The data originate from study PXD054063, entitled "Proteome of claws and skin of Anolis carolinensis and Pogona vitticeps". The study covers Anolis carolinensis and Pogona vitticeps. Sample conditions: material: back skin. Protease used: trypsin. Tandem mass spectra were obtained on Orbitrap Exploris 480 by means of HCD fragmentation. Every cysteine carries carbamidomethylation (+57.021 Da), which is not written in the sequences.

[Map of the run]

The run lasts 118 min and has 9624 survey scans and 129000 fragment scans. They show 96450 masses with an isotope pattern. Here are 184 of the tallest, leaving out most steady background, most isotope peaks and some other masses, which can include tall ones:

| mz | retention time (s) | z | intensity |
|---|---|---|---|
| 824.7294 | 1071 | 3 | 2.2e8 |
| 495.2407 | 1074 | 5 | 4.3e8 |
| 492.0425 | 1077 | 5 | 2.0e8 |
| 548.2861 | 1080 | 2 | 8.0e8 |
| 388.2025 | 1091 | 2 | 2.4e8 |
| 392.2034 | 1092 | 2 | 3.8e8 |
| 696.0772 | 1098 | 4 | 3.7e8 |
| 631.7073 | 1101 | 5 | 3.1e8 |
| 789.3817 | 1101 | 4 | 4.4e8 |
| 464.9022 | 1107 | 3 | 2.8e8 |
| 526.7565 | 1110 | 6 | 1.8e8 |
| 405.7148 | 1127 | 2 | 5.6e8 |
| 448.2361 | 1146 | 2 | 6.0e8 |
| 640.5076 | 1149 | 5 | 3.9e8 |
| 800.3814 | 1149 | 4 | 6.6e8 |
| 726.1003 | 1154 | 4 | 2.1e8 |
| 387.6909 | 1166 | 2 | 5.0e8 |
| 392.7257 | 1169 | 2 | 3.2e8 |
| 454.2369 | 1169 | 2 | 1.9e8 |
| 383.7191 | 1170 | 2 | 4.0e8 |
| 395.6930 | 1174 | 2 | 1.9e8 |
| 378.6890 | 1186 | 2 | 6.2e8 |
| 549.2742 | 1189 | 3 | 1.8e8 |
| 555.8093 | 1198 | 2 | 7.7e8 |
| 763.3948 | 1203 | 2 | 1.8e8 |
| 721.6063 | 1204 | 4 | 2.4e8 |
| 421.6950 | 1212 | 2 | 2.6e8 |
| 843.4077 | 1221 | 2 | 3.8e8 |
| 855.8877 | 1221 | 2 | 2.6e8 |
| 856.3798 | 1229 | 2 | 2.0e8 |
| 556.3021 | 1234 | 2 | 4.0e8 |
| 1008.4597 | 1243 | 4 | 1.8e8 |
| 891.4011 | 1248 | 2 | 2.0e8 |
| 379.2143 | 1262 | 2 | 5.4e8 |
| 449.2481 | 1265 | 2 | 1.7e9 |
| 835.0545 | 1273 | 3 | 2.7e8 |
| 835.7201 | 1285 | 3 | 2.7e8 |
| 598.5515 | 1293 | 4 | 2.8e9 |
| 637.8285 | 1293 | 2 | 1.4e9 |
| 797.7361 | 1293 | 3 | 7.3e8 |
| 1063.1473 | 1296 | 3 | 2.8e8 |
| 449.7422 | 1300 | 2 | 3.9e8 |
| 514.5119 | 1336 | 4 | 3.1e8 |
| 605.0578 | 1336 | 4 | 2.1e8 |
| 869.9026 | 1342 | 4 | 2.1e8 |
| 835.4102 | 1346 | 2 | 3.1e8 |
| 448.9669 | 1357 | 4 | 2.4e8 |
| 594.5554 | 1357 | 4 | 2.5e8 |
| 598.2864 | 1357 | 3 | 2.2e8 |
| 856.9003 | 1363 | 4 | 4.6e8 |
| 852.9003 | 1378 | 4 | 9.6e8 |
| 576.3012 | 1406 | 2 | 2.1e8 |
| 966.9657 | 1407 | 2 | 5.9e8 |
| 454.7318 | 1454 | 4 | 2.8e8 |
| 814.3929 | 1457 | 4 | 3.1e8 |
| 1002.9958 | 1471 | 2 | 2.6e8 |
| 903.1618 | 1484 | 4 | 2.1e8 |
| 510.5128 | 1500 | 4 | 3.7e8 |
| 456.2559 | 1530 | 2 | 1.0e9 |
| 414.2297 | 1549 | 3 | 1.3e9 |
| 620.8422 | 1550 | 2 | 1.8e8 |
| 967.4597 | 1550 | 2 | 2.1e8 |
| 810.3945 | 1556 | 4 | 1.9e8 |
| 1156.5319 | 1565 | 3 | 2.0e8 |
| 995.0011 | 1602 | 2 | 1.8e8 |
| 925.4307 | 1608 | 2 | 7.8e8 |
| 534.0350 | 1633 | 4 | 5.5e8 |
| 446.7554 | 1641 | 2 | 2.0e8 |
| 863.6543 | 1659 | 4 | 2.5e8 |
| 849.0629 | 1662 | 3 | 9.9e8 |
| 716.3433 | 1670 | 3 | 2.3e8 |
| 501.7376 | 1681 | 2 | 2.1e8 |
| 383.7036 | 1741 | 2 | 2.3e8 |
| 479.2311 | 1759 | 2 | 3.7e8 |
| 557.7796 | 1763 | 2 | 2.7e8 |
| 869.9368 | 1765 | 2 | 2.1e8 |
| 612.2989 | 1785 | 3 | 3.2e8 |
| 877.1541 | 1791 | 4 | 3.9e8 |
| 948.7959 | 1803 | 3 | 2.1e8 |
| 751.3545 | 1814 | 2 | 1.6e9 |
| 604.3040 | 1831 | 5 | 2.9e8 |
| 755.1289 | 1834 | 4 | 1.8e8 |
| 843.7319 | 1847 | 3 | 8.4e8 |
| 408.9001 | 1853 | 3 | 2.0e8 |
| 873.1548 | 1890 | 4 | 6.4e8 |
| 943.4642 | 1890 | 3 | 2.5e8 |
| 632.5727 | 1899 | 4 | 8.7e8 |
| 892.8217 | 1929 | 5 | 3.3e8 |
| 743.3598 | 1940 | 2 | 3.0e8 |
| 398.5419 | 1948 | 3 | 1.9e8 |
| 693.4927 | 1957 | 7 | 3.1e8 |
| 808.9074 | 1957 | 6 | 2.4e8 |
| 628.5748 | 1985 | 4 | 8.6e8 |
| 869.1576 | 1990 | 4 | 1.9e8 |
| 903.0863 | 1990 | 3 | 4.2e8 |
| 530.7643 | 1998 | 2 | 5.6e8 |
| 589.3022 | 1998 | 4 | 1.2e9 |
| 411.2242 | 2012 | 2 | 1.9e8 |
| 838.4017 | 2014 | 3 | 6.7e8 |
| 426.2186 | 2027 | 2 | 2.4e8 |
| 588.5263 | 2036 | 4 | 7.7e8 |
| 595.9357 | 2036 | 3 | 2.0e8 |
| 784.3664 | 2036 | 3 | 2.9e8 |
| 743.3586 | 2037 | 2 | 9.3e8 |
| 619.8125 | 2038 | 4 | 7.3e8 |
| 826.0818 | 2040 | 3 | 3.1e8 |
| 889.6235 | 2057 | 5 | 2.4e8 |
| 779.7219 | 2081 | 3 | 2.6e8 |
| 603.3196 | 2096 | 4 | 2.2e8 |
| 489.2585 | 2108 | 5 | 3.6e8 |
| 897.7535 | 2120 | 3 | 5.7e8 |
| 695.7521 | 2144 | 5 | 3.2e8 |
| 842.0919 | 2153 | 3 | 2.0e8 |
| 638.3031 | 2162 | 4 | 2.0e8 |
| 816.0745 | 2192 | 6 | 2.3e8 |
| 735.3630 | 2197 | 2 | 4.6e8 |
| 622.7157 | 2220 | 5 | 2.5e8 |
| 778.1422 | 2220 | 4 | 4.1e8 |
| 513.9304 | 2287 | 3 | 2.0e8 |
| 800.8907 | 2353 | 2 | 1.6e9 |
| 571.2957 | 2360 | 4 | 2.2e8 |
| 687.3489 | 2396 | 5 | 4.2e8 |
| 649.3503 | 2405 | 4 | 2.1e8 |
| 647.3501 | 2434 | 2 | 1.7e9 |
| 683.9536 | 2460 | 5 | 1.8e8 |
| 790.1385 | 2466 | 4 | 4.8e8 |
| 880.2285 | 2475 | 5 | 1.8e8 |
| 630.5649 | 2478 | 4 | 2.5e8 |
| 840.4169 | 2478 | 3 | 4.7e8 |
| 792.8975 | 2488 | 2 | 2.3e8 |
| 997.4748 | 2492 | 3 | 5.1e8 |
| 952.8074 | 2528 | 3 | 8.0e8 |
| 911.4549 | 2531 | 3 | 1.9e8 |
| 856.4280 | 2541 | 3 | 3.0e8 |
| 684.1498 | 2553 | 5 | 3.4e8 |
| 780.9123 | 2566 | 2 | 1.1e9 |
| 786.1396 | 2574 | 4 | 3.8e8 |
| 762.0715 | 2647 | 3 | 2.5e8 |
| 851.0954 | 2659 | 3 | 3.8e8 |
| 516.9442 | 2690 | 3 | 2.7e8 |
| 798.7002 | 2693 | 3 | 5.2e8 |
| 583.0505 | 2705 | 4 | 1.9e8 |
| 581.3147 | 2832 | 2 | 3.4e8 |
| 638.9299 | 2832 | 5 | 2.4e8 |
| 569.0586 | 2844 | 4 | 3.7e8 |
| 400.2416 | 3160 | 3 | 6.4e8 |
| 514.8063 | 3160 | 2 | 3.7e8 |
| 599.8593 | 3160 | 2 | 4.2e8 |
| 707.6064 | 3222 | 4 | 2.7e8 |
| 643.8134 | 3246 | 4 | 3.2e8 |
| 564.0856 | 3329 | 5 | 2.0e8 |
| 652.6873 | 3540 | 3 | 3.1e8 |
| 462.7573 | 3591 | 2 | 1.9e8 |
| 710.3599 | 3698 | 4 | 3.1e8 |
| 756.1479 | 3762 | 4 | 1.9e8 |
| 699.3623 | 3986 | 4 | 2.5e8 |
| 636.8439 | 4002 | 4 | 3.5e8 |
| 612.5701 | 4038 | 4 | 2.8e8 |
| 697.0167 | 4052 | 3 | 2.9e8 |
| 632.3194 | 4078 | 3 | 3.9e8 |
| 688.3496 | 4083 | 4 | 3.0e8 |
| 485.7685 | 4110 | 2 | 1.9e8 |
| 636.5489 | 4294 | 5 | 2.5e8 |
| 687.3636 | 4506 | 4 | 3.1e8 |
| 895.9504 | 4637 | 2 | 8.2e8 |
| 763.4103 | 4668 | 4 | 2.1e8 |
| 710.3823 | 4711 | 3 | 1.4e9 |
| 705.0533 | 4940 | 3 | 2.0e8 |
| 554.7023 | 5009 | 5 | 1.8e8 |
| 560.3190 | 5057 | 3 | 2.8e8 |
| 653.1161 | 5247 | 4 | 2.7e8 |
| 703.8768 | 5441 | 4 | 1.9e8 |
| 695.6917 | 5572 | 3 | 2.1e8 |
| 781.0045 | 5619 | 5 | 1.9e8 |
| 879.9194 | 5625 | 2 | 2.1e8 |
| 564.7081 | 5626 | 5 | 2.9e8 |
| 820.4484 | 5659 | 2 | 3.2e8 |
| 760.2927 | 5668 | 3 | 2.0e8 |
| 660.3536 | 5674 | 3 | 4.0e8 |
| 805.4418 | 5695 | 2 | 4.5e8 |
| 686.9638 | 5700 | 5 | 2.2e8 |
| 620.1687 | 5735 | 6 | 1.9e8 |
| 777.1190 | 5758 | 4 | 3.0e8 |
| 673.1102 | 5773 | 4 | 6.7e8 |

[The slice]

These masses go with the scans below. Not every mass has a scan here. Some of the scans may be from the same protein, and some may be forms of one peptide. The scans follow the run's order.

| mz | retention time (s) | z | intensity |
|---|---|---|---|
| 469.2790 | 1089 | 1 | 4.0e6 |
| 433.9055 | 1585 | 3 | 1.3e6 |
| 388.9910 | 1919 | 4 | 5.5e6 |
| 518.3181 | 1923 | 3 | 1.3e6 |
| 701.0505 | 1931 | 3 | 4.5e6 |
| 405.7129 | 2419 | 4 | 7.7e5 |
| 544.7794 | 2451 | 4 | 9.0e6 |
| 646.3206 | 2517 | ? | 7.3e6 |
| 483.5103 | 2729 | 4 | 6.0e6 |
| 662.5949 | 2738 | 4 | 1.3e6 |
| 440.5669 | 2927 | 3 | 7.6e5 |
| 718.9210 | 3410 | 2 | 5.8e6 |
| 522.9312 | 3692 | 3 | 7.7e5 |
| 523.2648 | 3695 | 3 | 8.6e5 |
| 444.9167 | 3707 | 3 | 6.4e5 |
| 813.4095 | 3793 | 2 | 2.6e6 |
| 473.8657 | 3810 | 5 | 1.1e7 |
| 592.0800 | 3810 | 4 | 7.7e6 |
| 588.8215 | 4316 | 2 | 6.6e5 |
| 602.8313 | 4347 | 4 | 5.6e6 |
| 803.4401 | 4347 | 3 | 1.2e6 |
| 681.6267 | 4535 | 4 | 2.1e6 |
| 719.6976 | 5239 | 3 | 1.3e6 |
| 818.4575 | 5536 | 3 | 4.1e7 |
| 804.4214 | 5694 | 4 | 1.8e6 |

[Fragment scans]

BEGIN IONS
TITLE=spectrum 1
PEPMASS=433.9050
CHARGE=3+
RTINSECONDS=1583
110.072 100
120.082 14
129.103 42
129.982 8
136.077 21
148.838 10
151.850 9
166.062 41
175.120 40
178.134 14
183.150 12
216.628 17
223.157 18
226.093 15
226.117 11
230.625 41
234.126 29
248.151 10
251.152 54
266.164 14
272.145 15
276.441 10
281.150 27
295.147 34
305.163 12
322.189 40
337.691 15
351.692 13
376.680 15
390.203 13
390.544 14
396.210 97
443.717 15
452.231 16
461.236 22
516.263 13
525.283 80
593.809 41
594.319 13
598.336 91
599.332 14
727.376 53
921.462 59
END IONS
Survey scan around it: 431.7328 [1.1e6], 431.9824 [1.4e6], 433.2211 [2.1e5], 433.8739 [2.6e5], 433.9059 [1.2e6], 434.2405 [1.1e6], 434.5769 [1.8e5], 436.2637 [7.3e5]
Ions assigned:
175.120	y1 +R
322.189	y2 +F
598.336	y4 +YI
727.376	y5 +E
921.462	y7 +GH
461.236	y7²⁺
525.283	y8²⁺ +K
593.809	y9²⁺ +H
396.210	y9³⁺
251.152	b2 +LH
351.692	b6²⁺
305.163	y2-NH3
452.231	y7-H2O²⁺
223.157	a2
266.164	internal-HK
110.072	imm(H)
120.082	imm(F)
136.077	imm(Y)
Peptide call: LHKGHEYIFR, probability 0.99
Source protein: Titin (TTN, A0ABM5EUM0)

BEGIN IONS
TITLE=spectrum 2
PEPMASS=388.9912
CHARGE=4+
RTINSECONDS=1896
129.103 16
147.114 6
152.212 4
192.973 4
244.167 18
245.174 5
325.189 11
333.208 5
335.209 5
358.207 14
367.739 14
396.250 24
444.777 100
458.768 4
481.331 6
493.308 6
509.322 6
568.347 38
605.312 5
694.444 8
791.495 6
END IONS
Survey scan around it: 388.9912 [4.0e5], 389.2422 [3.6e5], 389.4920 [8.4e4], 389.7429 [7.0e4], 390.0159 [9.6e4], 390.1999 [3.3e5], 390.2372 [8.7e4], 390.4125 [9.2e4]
Ions assigned:
147.114	y1 +K
244.167	y2 +P
358.207	y3 +N
568.347	y5 +PI
333.208	y6²⁺ +P
458.768	y9²⁺ +PPG
509.322	b5
367.739	b7²⁺ +KP
444.777	b9²⁺ +PG
493.308	b10²⁺ +P
129.103	y1-H2O
481.331	a5
325.189	internal-PIN
Peptide call: AARPIKPPGPPINPK, probability 0.98
Source protein: Titin (TTN, A0ABM5EUM0)

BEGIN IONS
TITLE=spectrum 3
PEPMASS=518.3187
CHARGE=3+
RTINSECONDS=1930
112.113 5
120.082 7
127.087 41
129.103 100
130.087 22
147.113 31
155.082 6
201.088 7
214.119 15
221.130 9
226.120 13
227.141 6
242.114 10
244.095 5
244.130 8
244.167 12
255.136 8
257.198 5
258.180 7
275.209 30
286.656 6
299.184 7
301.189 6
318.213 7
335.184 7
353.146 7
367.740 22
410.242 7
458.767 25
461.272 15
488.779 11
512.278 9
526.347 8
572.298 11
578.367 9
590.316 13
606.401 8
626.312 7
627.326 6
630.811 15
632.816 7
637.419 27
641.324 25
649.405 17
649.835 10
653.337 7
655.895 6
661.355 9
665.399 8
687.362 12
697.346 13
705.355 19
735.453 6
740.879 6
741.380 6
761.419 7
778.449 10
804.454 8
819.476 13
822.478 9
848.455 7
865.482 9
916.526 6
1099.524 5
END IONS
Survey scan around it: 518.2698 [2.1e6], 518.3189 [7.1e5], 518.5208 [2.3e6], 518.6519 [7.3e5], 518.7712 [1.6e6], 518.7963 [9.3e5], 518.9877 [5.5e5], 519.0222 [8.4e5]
Same neutral mass as scan 2, at another charge. The peaks in common include that scan's b7²⁺, y1, y2 and y9²⁺.
Ions assigned:
147.113	y1 +K
244.167	y2 +P
665.399	y6
819.476	y8 +PG
410.242	y8²⁺
916.526	y9 +P
458.767	y9²⁺
299.184	b3 +AAR
637.419	b6 +PIK
367.740	b7²⁺ +P
129.103	y1-H2O
130.087	y1-NH3
227.141	y2-NH3
Peptide call: AARPIKPPGPPINPK, probability 0.90
Source protein: Titin (TTN, A0ABM5EUM0)

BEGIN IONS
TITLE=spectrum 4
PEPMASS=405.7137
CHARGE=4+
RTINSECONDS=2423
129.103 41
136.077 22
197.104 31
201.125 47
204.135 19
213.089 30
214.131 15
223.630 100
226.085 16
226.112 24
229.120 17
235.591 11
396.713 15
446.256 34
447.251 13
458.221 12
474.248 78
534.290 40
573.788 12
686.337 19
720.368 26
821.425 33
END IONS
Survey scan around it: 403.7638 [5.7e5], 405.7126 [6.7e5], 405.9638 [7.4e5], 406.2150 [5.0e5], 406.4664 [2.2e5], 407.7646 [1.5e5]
Ions assigned:
204.135	y2 +GK
447.251	y4 +KD
534.290	y5 +S
720.368	y6 +W
821.425	y7 +T
573.788	y10²⁺ +PDI
214.131	b2 +GR
474.248	b4 +PY
686.337	b6 +PD
129.103	y1-H2O
197.104	b2-NH3
446.256	a4
201.125	internal-DI-CO
213.089	internal-PD
229.120	internal-DI
136.077	imm(Y)
Peptide call: GRPYPDITWSKDGK, probability 0.99
Source protein: Titin (TTN, A0ABM5EUM0)

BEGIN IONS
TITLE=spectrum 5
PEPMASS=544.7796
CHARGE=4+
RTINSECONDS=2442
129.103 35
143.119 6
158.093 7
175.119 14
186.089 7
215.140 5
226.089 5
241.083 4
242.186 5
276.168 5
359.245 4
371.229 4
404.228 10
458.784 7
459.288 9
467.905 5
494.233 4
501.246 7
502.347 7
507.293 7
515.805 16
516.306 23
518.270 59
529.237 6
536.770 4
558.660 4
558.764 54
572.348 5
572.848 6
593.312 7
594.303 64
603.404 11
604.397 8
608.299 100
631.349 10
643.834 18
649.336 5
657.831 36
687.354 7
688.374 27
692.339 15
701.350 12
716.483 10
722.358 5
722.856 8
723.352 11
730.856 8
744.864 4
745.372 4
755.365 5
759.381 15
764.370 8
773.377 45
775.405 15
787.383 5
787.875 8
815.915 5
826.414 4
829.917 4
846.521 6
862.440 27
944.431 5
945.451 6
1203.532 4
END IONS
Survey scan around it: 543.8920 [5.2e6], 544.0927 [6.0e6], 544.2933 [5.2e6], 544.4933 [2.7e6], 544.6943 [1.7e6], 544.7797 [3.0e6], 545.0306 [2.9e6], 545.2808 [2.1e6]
Ions assigned:
175.119	y1 +R
276.168	y2 +T
404.228	y3 +Q
518.270	y4 +N
631.349	y5 +I
688.374	y6 +G
775.405	y7 +S
862.440	y8 +S
558.764	b9²⁺
608.299	b10²⁺ +V
657.831	b11²⁺ +V
701.350	b12²⁺ +S
467.905	b12³⁺
744.864	b13²⁺ +S
773.377	b14²⁺ +G
829.917	b15²⁺ +I
158.093	y1-NH3
501.246	y4-NH3
643.834	y12-NH3²⁺
692.339	b12-H2O²⁺
764.370	b14-H2O²⁺
745.372	b13²⁺ M+1
Peptide call: RESNRETWGVVSSGINQTR, probability 0.99
Source protein: Titin (TTN, A0ABM5EUM0)

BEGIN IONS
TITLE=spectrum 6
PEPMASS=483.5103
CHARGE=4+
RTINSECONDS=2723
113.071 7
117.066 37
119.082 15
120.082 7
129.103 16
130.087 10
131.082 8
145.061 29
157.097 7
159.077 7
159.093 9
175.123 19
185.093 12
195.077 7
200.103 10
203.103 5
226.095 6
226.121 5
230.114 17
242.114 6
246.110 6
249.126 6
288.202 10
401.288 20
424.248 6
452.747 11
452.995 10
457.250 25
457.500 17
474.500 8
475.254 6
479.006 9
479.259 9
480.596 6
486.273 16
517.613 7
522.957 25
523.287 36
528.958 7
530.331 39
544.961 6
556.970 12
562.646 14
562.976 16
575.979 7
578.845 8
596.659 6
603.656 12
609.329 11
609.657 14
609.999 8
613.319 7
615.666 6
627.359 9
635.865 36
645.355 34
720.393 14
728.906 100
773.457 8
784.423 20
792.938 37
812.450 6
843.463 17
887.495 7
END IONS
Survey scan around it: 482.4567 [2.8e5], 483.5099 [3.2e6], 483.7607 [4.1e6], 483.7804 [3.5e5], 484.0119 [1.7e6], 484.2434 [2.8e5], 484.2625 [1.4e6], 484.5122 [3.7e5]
Ions assigned:
288.202	y2 +IR
401.288	y3 +L
530.331	y4 +E
645.355	y5 +D
773.457	y6 +K
887.495	y7 +N
578.845	y9²⁺ +RI
635.865	y10²⁺ +N
424.248	y10³⁺
728.906	y11²⁺ +W
486.273	y11³⁺
792.938	y12²⁺ +Q
528.958	y12³⁺
843.463	y13²⁺ +T
562.646	y13³⁺
145.061	b2 +SG
246.110	b3 +T
627.359	y10-NH3²⁺
720.393	y11-NH3²⁺
784.423	y12-NH3²⁺
117.066	a2
479.006	parent-H2O⁴⁺
479.259	parent-NH3⁴⁺
131.082	internal-GT-CO
159.077	internal-GT
185.093	internal-TT-H2O
203.103	internal-TT
230.114	internal-TQ
159.093	imm(W)
562.976	y13³⁺ M+1
Peptide call: SGTTQWNRINKDELIR, probability 0.99
Source protein: Titin (TTN, A0ABM5EUM0)

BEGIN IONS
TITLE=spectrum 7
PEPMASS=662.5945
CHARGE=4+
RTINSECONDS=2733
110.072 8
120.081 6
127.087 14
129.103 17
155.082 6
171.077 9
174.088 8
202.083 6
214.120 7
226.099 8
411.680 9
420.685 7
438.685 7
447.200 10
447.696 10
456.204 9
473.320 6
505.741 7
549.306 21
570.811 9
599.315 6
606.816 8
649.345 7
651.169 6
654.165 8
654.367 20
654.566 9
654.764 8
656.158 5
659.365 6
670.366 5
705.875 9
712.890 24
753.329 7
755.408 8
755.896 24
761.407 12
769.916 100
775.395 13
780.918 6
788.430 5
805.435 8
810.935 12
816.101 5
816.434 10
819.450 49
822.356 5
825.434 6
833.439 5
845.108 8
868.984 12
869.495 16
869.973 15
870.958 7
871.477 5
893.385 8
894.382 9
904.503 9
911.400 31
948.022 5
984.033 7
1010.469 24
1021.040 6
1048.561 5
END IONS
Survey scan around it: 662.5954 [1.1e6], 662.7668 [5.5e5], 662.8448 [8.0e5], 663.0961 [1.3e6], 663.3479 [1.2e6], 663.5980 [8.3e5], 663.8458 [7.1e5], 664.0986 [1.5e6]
Ions assigned:
549.306	y9²⁺
606.816	y10²⁺ +D
712.890	y12²⁺ +VL
769.916	y13²⁺ +N
819.450	y14²⁺ +V
868.984	y15²⁺ +V
904.503	y16²⁺ +A
948.022	y17²⁺ +S
816.101	y23³⁺
845.108	y24³⁺ +S
202.083	b2 +NS
753.329	b8
420.685	b9²⁺ +S
911.400	b10 +A
456.204	b10²⁺
1010.469	b11 +V
505.741	b11²⁺
129.103	y1-H2O
761.407	y13-NH3²⁺
810.935	y14-NH3²⁺
822.356	b9-H2O
411.680	b9-H2O²⁺
893.385	b10-H2O
894.382	b10-NH3
447.200	b10-H2O²⁺
447.696	b10-NH3²⁺
174.088	a2
127.087	internal-PG-CO
155.082	internal-PG
214.120	internal-VN
110.072	imm(H)
816.434	y23³⁺ M+1
Peptide call: NSSGHAQASAVVNVLDRPGPCRNLK, probability 0.90
Source protein: Titin (TTN, A0ABM5EUM0)

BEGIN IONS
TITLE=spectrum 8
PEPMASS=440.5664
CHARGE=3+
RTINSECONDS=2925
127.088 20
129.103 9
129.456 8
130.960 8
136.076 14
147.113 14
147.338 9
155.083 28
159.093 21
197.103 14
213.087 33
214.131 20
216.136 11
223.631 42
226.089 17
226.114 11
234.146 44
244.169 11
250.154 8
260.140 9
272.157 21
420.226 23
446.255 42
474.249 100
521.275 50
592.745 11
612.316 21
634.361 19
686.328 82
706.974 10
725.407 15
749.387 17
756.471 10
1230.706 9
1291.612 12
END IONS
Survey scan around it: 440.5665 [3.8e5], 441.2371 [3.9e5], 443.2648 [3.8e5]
Against scan 4, the neutral mass is about 300.15 Da lighter. The peaks in common include scan 4's b2, b4 and b6. Moved by the same mass: scan 4's y5 to 234.146 (y2 here), y6 to 420.226 (y3 here), y7 to 521.275 (y4 here).
Ions assigned:
147.113	y1 +K
234.146	y2 +S
420.226	y3 +W
521.275	y4 +T
634.361	y5 +I
749.387	y6 +D
214.131	b2 +GR
474.249	b4 +PY
686.328	b6 +PD
129.103	y1-H2O
216.136	y2-H2O
197.103	b2-NH3
446.255	a4
213.087	internal-PD
136.076	imm(Y)
159.093	imm(W)
Peptide call: GRPYPDITWSK, probability 0.99
Source protein: Titin (TTN, A0ABM5EUM0)

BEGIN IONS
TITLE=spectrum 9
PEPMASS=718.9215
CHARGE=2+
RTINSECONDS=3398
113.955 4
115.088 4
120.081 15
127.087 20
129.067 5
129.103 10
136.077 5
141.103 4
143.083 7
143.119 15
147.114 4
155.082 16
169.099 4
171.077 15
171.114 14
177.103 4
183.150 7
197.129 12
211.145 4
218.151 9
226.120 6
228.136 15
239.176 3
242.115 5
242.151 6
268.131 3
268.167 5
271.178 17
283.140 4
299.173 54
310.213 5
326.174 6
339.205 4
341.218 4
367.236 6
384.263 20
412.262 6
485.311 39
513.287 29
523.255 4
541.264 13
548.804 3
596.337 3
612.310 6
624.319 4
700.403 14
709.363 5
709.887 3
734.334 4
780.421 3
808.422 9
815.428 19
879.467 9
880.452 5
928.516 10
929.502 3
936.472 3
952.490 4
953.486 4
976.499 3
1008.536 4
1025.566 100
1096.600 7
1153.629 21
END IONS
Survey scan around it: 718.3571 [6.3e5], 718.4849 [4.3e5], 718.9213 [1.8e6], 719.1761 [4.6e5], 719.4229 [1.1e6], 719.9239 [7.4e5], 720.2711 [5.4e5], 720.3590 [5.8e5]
Ions assigned:
147.114	y1 +K
218.151	y2 +A
485.311	y5 +PAV
700.403	y7 +SQ
815.428	y8 +D
928.516	y9 +L
1025.566	y10 +P
513.287	y10²⁺
1096.600	y11 +A
548.804	y11²⁺
1153.629	y12 +G
171.114	b2 +IG
341.218	b4 +IG
412.262	b5 +A
129.103	y1-H2O
596.337	y6-NH3
1008.536	y10-NH3
143.119	a2
384.263	a5
129.067	internal-GA
141.103	internal-AP-CO
169.099	internal-AP
183.150	internal-PL-CO
211.145	internal-PL
226.120	internal-QP
228.136	internal-GIG
242.151	internal-IGA
268.167	internal-PAV
299.173	internal-GIGA
326.174	internal-PLD
339.205	internal-IGAP
541.264	internal-PLDSQ
Peptide call: IGIGAPLDSQPAVAK, probability 0.90
Source protein: Titin (TTN, A0ABM5EUM0)

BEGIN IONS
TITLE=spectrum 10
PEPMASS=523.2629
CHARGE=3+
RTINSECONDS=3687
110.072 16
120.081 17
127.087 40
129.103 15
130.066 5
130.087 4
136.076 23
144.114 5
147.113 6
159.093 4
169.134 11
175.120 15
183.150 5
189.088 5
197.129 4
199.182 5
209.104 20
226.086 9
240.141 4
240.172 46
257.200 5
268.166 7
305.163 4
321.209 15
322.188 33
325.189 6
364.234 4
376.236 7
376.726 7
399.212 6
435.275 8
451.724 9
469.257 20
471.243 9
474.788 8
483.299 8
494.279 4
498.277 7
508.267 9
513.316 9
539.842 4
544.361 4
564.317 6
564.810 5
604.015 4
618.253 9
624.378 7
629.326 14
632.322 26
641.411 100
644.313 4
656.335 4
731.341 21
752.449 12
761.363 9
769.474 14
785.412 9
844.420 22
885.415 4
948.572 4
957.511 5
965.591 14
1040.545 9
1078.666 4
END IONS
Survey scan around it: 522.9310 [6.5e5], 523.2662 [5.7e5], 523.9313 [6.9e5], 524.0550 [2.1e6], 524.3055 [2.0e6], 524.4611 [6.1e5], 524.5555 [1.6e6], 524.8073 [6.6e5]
Ions assigned:
175.120	y1 +R
469.257	y3 +FF
632.322	y4 +Y
761.363	y5 +E
209.104	b2 +AH
322.188	b3 +L
435.275	b4 +I
564.317	b5 +E
305.163	y2-NH3
364.234	internal-HLI
110.072	imm(H)
120.081	imm(F)
136.076	imm(Y)
Peptide call: AHLIENQEYFFR isolated at M+1, probability 0.90; alternatively AHLIEN(deam)QEYFFR, probability 0.05
Deamidation and a 13C precursor both add about 1 Da.
Source protein: Titin (TTN, A0ABM5EUM0)

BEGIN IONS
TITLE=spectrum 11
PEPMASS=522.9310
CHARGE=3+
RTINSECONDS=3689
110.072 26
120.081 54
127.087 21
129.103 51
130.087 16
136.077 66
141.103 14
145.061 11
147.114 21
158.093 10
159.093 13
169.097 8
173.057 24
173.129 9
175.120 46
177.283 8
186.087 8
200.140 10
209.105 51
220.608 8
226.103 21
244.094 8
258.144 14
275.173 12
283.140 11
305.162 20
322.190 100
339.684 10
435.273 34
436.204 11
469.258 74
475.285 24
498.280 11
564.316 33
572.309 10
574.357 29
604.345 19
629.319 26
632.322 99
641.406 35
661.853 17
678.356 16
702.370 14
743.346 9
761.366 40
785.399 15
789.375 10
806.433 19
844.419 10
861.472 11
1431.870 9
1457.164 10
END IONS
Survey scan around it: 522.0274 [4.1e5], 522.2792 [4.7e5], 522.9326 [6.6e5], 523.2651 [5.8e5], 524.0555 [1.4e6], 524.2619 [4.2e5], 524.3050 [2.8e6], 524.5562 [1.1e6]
Ions assigned:
175.120	y1 +R
469.258	y3 +FF
632.322	y4 +Y
761.366	y5 +E
209.105	b2 +AH
322.190	b3 +L
435.273	b4 +I
564.316	b5 +E
678.356	b6 +N
339.684	b6²⁺
158.093	y1-NH3
305.162	y2-NH3
244.094	internal-EN
110.072	imm(H)
120.081	imm(F)
136.077	imm(Y)
Peptide call: AHLIENQEYFFR, probability 0.99
Source protein: Titin (TTN, A0ABM5EUM0)

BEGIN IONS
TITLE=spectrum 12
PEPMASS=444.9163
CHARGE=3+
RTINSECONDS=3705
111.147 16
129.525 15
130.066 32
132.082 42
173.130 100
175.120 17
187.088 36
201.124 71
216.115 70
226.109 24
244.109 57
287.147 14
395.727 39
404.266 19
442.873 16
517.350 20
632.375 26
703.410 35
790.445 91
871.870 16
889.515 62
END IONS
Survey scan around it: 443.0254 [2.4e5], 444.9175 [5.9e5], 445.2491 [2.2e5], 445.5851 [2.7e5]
Ions assigned:
175.120	y1 +R
404.266	y3 +TK
517.350	y4 +L
632.375	y5 +D
703.410	y6 +A
790.445	y7 +S
395.727	y7²⁺
889.515	y8 +V
244.109	b2 +GW
216.115	a2
173.130	internal-SI-CO
201.124	internal-SI
Peptide call: GWSIVSADLTKR, probability 0.99
Source protein: Titin (TTN, A0ABM5EUM0)

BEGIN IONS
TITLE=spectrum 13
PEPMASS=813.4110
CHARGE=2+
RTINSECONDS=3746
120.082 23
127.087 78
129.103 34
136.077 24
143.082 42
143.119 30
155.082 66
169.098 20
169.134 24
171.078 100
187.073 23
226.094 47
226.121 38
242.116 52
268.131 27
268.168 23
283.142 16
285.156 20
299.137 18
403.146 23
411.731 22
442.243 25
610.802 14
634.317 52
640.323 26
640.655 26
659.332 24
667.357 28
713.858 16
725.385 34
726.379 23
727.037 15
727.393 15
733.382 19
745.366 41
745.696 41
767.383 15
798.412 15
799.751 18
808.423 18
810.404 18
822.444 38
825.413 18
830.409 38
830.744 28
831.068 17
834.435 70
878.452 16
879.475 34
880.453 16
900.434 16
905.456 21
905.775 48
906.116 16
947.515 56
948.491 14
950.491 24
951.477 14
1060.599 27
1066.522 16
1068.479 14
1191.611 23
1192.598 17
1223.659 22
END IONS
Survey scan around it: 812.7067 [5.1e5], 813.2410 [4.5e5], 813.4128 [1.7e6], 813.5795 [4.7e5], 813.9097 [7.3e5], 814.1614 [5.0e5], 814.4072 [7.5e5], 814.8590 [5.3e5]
Ions assigned:
634.317	y7
733.382	y8 +V
834.435	y9 +T
947.515	y10 +L
1060.599	y11 +L
1223.659	y12 +Y
403.146	b4
129.103	y1-H2O
136.077	imm(Y)
Peptide call: DTGEYLLTVSNAAGSK, probability 0.90
Source protein: Titin (TTN, A0ABM5EUM0)

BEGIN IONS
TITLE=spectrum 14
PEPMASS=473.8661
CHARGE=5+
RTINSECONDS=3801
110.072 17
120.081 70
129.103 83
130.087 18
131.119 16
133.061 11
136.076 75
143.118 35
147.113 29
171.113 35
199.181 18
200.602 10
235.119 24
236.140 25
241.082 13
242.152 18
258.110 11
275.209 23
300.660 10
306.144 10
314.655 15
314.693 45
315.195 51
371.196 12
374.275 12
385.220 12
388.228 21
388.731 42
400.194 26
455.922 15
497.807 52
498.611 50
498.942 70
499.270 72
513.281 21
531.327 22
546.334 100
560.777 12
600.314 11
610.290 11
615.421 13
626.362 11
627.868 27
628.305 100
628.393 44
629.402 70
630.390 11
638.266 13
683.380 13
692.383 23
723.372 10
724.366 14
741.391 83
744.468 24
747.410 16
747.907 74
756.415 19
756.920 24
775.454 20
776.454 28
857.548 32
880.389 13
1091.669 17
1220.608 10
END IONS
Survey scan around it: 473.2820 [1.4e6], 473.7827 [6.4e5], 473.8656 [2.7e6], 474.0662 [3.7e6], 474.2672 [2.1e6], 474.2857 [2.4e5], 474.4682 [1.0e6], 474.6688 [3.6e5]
Ions assigned:
147.113	y1 +K
275.209	y2 +K
374.275	y3 +V
615.421	y5 +LQ
744.468	y6 +E
857.548	y7 +I
497.807	y8²⁺ +H
1091.669	y9 +P
546.334	y9²⁺
627.868	y10²⁺ +Y
692.383	y11²⁺ +E
756.415	y12²⁺ +Q
400.194	b3 +DQR
200.602	b3²⁺
499.270	b4 +V
628.305	b5 +E
314.655	b5²⁺
741.391	b6 +I
371.196	b6²⁺
129.103	y1-H2O
130.087	y1-NH3
683.380	y11-H2O²⁺
747.410	y12-H2O²⁺
747.907	y12-NH3²⁺
610.290	b5-H2O
306.144	b5-NH3²⁺
723.372	b6-H2O
724.366	b6-NH3
600.314	a5
235.119	internal-PH
242.152	internal-IQ
258.110	internal-QE
385.220	internal-RVE
513.281	internal-QRVE
110.072	imm(H)
136.076	imm(Y)
756.920	y12²⁺ M+1
Peptide call: DQRVEIIQEYPHIELQVKK, probability 0.99
Source protein: Titin (TTN, A0ABM5EUM0)

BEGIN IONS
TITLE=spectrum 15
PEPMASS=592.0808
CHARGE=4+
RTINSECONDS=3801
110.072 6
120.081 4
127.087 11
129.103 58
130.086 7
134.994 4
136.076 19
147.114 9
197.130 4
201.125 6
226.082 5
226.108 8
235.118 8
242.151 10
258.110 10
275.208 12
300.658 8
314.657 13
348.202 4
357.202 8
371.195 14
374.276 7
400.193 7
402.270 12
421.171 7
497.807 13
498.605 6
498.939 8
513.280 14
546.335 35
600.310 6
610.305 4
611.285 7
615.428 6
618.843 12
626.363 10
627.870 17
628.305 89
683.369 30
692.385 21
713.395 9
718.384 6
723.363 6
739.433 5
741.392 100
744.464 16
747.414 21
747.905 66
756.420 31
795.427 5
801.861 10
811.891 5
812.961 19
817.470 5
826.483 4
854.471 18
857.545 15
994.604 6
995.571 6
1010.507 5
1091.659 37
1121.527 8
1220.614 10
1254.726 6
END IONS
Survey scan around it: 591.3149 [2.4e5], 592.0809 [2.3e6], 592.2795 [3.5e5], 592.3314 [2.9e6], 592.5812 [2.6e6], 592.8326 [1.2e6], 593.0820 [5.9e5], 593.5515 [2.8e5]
The same neutral mass as scan 14, in a different charge state and at about the same time. Shared peaks include scan 14's y6, y7, y8²⁺, y9, y9²⁺, y10²⁺, y11²⁺ and y12²⁺.
Ions assigned:
147.114	y1 +K
275.208	y2 +K
374.276	y3 +V
615.428	y5 +LQ
744.464	y6 +E
857.545	y7 +I
994.604	y8 +H
497.807	y8²⁺
1091.659	y9 +P
546.335	y9²⁺
1254.726	y10 +Y
627.870	y10²⁺
692.385	y11²⁺ +E
756.420	y12²⁺ +Q
812.961	y13²⁺ +I
400.193	b3 +DQR
628.305	b5 +VE
314.657	b5²⁺
741.392	b6 +I
371.195	b6²⁺
854.471	b7 +I
129.103	y1-H2O
130.086	y1-NH3
747.414	y12-H2O²⁺
747.905	y12-NH3²⁺
226.082	b2-H2O
610.305	b5-H2O
611.285	b5-NH3
600.310	a5
713.395	a6
826.483	a7
235.118	internal-PH
242.151	internal-IQ
258.110	internal-QE
348.202	internal-PHI
421.171	internal-QEY
513.280	internal-QRVE
110.072	imm(H)
136.076	imm(Y)
Peptide call: DQRVEIIQEYPHIELQVKK, probability 0.99
Source protein: Titin (TTN, A0ABM5EUM0)

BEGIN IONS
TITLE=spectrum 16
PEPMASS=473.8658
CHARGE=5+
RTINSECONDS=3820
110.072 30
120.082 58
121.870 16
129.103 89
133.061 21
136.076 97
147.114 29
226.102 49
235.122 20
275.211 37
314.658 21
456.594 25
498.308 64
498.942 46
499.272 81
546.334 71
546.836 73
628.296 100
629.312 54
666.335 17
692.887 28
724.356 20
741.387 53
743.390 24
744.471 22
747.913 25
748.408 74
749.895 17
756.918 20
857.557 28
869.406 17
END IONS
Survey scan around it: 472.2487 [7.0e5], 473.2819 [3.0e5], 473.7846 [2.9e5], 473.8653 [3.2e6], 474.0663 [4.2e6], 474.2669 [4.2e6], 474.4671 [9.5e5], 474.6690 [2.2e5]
Same neutral mass as scan 15, in a different charge state and at about the same time. Recurring here: that scan's b5, b5²⁺, b6, y1, y2, y6, y7 and y9²⁺.
Ions assigned:
147.114	y1 +K
275.211	y2 +K
744.471	y6
857.557	y7 +I
546.334	y9²⁺ +PH
499.272	b4
628.296	b5 +E
314.658	b5²⁺
741.387	b6 +I
129.103	y1-H2O
747.913	y12-NH3²⁺
724.356	b6-NH3
629.312	b10-NH3²⁺
235.122	internal-PH
498.308	internal-RVEI
110.072	imm(H)
136.076	imm(Y)
546.836	y9²⁺ M+1
Peptide call: DQRVEIIQEYPHIELQVKK, probability 0.90
Source protein: Titin (TTN, A0ABM5EUM0)

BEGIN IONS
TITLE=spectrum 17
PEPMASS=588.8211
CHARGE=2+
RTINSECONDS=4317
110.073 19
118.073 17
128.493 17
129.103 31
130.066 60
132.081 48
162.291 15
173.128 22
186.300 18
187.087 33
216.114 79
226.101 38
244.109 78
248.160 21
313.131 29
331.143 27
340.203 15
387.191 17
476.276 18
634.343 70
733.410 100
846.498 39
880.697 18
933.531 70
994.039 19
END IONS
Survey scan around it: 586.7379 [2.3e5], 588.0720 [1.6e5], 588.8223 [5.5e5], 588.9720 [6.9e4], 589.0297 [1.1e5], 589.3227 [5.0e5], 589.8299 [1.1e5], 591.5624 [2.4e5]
Against scan 12, the neutral mass is about 156.10 Da lighter. The peaks in common include scan 12's b2. Moved by the same mass: that scan's y3 to 248.160 (y2 here), y5 to 476.276 (y4 here), y7 to 634.343 (y6 here), y8 to 733.410 (y7 here).
Ions assigned:
248.160	y2 +TK
476.276	y4 +DL
634.343	y6 +SA
733.410	y7 +V
846.498	y8 +I
933.531	y9 +S
244.109	b2 +GW
331.143	b3 +S
129.103	y1-H2O
226.101	b2-H2O
313.131	b3-H2O
216.114	a2
387.191	internal-SADL
Peptide call: GWSIVSADLTK, probability 0.99
Source protein: Titin (TTN, A0ABM5EUM0)

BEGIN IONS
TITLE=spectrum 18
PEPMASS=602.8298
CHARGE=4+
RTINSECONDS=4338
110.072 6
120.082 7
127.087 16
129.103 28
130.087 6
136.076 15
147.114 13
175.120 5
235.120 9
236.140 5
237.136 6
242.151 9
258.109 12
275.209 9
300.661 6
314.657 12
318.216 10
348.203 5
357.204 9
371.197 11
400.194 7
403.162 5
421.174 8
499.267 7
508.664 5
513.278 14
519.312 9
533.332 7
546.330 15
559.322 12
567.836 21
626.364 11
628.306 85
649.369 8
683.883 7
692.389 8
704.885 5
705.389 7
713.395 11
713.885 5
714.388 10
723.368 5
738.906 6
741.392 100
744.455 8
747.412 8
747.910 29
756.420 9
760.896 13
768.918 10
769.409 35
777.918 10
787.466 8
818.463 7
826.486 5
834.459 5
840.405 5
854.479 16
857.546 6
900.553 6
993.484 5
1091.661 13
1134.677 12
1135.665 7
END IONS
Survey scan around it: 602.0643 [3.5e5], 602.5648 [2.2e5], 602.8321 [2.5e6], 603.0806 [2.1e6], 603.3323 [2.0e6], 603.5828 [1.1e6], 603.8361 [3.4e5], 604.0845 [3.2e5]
Compared with scan 14, this peptide measures about 43.00 Da heavier. Recurring here: that scan's b3, b4, b5, b5²⁺, b6, b6²⁺ and y1. Moved by the same mass, divided by the ion's charge: scan 14's y6 to 787.466, y7 to 900.553, y8²⁺ to 519.312, y9 to 1134.677, y9²⁺ to 567.836.
Ions assigned:
147.114	y1 +K
318.216	y2 +K(carb)
787.466	y6
900.553	y7 +I
519.312	y8²⁺ +H
1134.677	y9 +P
567.836	y9²⁺
649.369	y10²⁺ +Y
713.885	y11²⁺ +E
777.918	y12²⁺ +Q
834.459	y13²⁺ +I
400.194	b3 +DQR
499.267	b4 +V
628.306	b5 +E
314.657	b5²⁺
741.392	b6 +I
371.197	b6²⁺
854.479	b7 +I
129.103	y1-H2O
130.087	y1-NH3
559.322	y9-NH3²⁺
704.885	y11-H2O²⁺
768.918	y12-H2O²⁺
769.409	y12-NH3²⁺
723.368	b6-H2O
713.395	a6
826.486	a7
235.120	internal-PH
242.151	internal-IQ
258.109	internal-QE
348.203	internal-PHI
403.162	internal-QEY-H2O
421.174	internal-QEY
513.278	internal-QRVE
110.072	imm(H)
136.076	imm(Y)
705.389	y11-H2O²⁺ M+1
Peptide call: DQRVEIIQEYPHIELQVK(carb)K, probability 0.75
Source protein: Titin (TTN, A0ABM5EUM0), if the peptide is right

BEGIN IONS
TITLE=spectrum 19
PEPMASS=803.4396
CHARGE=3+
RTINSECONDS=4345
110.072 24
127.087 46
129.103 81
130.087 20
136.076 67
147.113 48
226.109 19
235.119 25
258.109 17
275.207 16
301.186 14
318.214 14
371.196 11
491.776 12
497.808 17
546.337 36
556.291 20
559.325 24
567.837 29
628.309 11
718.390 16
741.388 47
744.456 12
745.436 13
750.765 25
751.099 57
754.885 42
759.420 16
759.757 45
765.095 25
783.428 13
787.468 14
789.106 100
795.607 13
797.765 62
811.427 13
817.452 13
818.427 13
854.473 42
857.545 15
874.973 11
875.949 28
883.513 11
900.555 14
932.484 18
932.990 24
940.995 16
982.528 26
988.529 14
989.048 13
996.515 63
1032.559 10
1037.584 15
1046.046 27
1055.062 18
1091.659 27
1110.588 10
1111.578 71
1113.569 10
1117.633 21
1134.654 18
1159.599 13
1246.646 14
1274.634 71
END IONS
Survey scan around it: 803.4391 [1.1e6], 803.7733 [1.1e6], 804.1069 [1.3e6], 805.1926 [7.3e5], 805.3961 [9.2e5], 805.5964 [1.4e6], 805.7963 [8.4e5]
Compared with scan 14, the neutral mass is about 43.00 Da heavier. The peaks in common include scan 14's b5, b6, b6²⁺ and y1. Moved by the same mass, divided by the ion's charge: that scan's y2 to 318.214, y6 to 787.468, y7 to 900.555, y9 to 1134.654, y9²⁺ to 567.837.
Ions assigned:
147.113	y1 +K
318.214	y2 +K(carb)
787.468	y6
900.555	y7 +I
1134.654	y9 +PH
567.837	y9²⁺
765.095	y18³⁺
628.309	b5
741.388	b6 +I
371.196	b6²⁺
854.473	b7 +I
982.528	b8 +Q
491.776	b8²⁺
1111.578	b9 +E
556.291	b9²⁺
1274.634	b10 +Y
754.885	b12²⁺ +PH
811.427	b13²⁺ +I
875.949	b14²⁺ +E
932.484	b15²⁺ +L
996.515	b16²⁺ +Q
1046.046	b17²⁺ +V
129.103	y1-H2O
130.087	y1-NH3
301.186	y2-NH3
883.513	y7-NH3
1117.633	y9-NH3
559.325	y9-NH3²⁺
1246.646	a10
797.765	parent-NH3³⁺
235.119	internal-PH
258.109	internal-QE
718.390	internal-PHIELQ
110.072	imm(H)
136.076	imm(Y)
932.990	b15²⁺ M+1
Peptide call: DQRVEIIQEYPHIELQVK(carb)K, probability 0.90
Source protein: Titin (TTN, A0ABM5EUM0)

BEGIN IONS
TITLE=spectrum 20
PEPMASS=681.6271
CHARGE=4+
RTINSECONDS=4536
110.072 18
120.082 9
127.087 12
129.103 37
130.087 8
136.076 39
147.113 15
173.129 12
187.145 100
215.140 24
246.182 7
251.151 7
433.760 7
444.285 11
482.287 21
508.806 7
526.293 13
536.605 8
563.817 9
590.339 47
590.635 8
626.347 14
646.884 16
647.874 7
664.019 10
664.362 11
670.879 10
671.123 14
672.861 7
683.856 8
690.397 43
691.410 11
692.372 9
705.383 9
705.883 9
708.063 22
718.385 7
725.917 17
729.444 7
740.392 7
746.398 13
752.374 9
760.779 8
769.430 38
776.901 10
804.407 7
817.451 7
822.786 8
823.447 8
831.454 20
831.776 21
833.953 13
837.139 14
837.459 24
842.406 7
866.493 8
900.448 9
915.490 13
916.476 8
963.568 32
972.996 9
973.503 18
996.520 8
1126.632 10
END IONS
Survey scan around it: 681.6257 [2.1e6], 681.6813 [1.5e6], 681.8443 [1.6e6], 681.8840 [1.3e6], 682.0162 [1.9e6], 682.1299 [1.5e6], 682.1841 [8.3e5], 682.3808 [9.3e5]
Ions assigned:
147.113	y1 +K
246.182	y2 +V
433.760	y7²⁺
963.568	y8 +P
482.287	y8²⁺
1126.632	y9 +Y
563.817	y9²⁺
692.372	y11²⁺ +QE
708.063	y17³⁺
215.140	b2 +TL
670.879	b11²⁺
746.398	b18³⁺
129.103	y1-H2O
130.087	y1-NH3
683.856	y11-NH3²⁺
740.392	y12-NH3²⁺
187.145	a2
110.072	imm(H)
136.076	imm(Y)
Peptide call: TLTK(carb)DQRVEIIQEYPHIELQVK, probability 0.30
Source protein: Titin (TTN, A0ABM5EUM0), if the peptide is right

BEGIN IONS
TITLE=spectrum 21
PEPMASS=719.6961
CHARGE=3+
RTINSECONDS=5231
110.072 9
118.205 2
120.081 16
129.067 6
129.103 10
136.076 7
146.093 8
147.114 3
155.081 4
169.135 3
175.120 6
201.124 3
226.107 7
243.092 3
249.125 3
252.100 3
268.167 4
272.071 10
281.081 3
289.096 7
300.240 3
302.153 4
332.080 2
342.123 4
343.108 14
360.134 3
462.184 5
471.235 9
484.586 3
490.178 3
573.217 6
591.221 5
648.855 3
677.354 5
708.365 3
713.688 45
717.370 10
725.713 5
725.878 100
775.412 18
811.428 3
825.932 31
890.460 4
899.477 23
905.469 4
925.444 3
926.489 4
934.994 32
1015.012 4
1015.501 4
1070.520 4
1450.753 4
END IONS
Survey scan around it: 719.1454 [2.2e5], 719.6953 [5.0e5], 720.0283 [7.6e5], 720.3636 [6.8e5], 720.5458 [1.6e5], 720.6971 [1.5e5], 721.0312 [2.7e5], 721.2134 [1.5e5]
Ions assigned:
175.120	y1 +R
471.235	y7²⁺
1070.520	y8 +E
648.855	y10²⁺ +LI
677.354	y11²⁺ +G
1450.753	y12 +P
725.878	y12²⁺
775.412	y13²⁺ +V
825.932	y14²⁺ +T
899.477	y15²⁺ +F
934.994	y16²⁺ +A
1015.012	y17²⁺ +C
289.096	b2 +QC
360.134	b3 +A
717.370	y12-NH3²⁺
890.460	y15-H2O²⁺
926.489	y16-NH3²⁺
272.071	b2-NH3
342.123	b3-H2O
343.108	b3-NH3
490.178	b4-NH3
591.221	b5-NH3
713.688	parent-H2O³⁺
155.081	internal-PG
201.124	internal-TV
249.125	internal-FT
268.167	internal-PGL
120.081	imm(F)
136.076	imm(Y)
Peptide call: QCAFTVPGLIEGNEYRFR, probability 0.99
Source protein: Titin (TTN, A0ABM5EUM0)

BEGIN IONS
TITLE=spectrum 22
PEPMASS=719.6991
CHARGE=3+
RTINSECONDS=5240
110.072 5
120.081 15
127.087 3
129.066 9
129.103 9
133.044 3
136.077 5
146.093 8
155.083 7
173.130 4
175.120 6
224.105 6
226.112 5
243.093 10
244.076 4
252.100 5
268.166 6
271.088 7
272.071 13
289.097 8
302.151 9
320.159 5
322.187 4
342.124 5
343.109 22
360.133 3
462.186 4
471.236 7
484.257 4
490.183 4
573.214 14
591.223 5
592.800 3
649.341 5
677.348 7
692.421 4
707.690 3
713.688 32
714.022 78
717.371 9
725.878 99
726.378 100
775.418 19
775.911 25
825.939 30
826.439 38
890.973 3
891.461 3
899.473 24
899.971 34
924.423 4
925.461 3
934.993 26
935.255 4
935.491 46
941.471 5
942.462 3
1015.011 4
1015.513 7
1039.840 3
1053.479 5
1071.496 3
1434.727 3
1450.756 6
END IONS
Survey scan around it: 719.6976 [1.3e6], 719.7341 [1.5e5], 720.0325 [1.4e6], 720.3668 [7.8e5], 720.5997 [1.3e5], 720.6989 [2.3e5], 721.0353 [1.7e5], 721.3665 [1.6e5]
Same precursor as scan 21 and at about the same time. The peaks in common include that scan's y11²⁺, y12, y12²⁺, y13²⁺, y14²⁺, y15²⁺, y16²⁺ and y17²⁺.
Ions assigned:
175.120	y1 +R
322.187	y2 +F
941.471	y7
471.236	y7²⁺
677.348	y11²⁺
1450.756	y12 +P
725.878	y12²⁺
775.418	y13²⁺ +V
825.939	y14²⁺ +T
899.473	y15²⁺ +F
934.993	y16²⁺ +A
1015.011	y17²⁺ +C
289.097	b2 +QC
360.133	b3 +A
924.423	y7-NH3
1053.479	y8-NH3
717.371	y12-NH3²⁺
890.973	y15-NH3²⁺
271.088	b2-H2O
272.071	b2-NH3
342.124	b3-H2O
343.109	b3-NH3
490.183	b4-NH3
591.223	b5-NH3
713.688	parent-H2O³⁺
714.022	parent-NH3³⁺
127.087	internal-PG-CO
155.083	internal-PG
268.166	internal-PGL
120.081	imm(F)
133.044	imm(C(cam))
136.077	imm(Y)
726.378	y12²⁺ M+1
826.439	y14²⁺ M+1
899.971	y15²⁺ M+1
935.491	y16²⁺ M+1
1015.513	y17²⁺ M+1
Peptide call: QCAFTVPGLIEGNEYRFR, probability 0.90
Source protein: Titin (TTN, A0ABM5EUM0)

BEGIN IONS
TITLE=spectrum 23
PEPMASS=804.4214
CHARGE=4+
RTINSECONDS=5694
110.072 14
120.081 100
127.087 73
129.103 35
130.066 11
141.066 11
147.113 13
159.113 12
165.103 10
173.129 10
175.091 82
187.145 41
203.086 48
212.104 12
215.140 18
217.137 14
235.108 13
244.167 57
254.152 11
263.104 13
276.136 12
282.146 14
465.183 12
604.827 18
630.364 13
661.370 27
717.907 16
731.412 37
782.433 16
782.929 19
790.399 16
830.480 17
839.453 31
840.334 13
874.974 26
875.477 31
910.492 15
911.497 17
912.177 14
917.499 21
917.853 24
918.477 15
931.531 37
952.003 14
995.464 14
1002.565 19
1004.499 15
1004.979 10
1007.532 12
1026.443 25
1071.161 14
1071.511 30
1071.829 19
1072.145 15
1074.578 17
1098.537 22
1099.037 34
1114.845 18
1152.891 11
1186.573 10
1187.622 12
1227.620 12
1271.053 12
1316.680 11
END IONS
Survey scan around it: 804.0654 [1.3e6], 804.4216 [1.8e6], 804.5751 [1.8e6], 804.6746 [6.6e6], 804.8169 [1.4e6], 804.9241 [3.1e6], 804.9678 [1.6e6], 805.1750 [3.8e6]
Ions assigned:
147.113	y1 +K
244.167	y2 +P
630.364	y5 +WSI
731.412	y6 +T
830.480	y7 +V
931.531	y8 +T
1002.565	y9 +A
1316.680	y12 +ENA
917.499	y26³⁺
203.086	b2 +AM
465.183	b4 +FD
129.103	y1-H2O
175.091	a2
282.146	internal-PPS
661.370	internal-PVVHDI
110.072	imm(H)
120.081	imm(F)
Peptide call: AMFDPPSPPGKPVVHDILENAATVTWSIPK, probability 0.90
Source protein: Titin (TTN, A0ABM5EUM0)

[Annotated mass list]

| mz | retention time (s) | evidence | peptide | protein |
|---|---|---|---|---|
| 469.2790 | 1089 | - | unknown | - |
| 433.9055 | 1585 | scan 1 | LHKGHEYIFR | TTN |
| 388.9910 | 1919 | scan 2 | AARPIKPPGPPINPK | TTN |
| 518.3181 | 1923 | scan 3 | AARPIKPPGPPINPK | TTN |
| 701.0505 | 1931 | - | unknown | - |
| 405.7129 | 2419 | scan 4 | GRPYPDITWSKDGK | TTN |
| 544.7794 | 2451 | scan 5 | RESNRETWGVVSSGINQTR | TTN |
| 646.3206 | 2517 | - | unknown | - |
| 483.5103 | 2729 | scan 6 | SGTTQWNRINKDELIR | TTN |
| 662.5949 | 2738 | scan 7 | NSSGHAQASAVVNVLDRPGPCRNLK | TTN |
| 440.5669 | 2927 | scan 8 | GRPYPDITWSK | TTN |
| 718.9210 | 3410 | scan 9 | IGIGAPLDSQPAVAK | TTN |
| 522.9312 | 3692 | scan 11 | AHLIENQEYFFR | TTN |
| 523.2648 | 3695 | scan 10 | AHLIENQEYFFR isolated at M+1 | TTN |
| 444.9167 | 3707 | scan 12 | GWSIVSADLTKR | TTN |
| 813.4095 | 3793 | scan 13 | DTGEYLLTVSNAAGSK | TTN |
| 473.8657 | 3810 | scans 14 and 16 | DQRVEIIQEYPHIELQVKK | TTN |
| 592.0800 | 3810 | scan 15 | DQRVEIIQEYPHIELQVKK | TTN |
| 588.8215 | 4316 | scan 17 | GWSIVSADLTK | TTN |
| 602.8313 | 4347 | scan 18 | DQRVEIIQEYPHIELQVK(carb)K (uncertain) | TTN, if the peptide is right |
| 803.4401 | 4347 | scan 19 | DQRVEIIQEYPHIELQVK(carb)K | TTN |
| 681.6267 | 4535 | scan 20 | TLTK(carb)DQRVEIIQEYPHIELQVK (only a guess) | TTN, if the peptide is right |
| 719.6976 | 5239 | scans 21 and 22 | QCAFTVPGLIEGNEYRFR | TTN |
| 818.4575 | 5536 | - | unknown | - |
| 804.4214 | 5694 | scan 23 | AMFDPPSPPGKPVVHDILENAATVTWSIPK | TTN |

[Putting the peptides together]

- Scans 1, 2, 3, 4, 5, 6, 7, 8, 9, 10, 11, 12, 13, 14, 15, 16, 17, 19, 21, 22 and 23: 15 peptides of Titin (TTN, A0ABM5EUM0). These scans cover residues 19652-19667, 19719-19737, 19743-19752, 19759-19803, 19872-19886, 19920-19953, 20009-20022, 20027-20045, 20060-20084, 20122-20133 and 20137-20148 of its 35318 residues. Scans 18 and 20 may belong here too.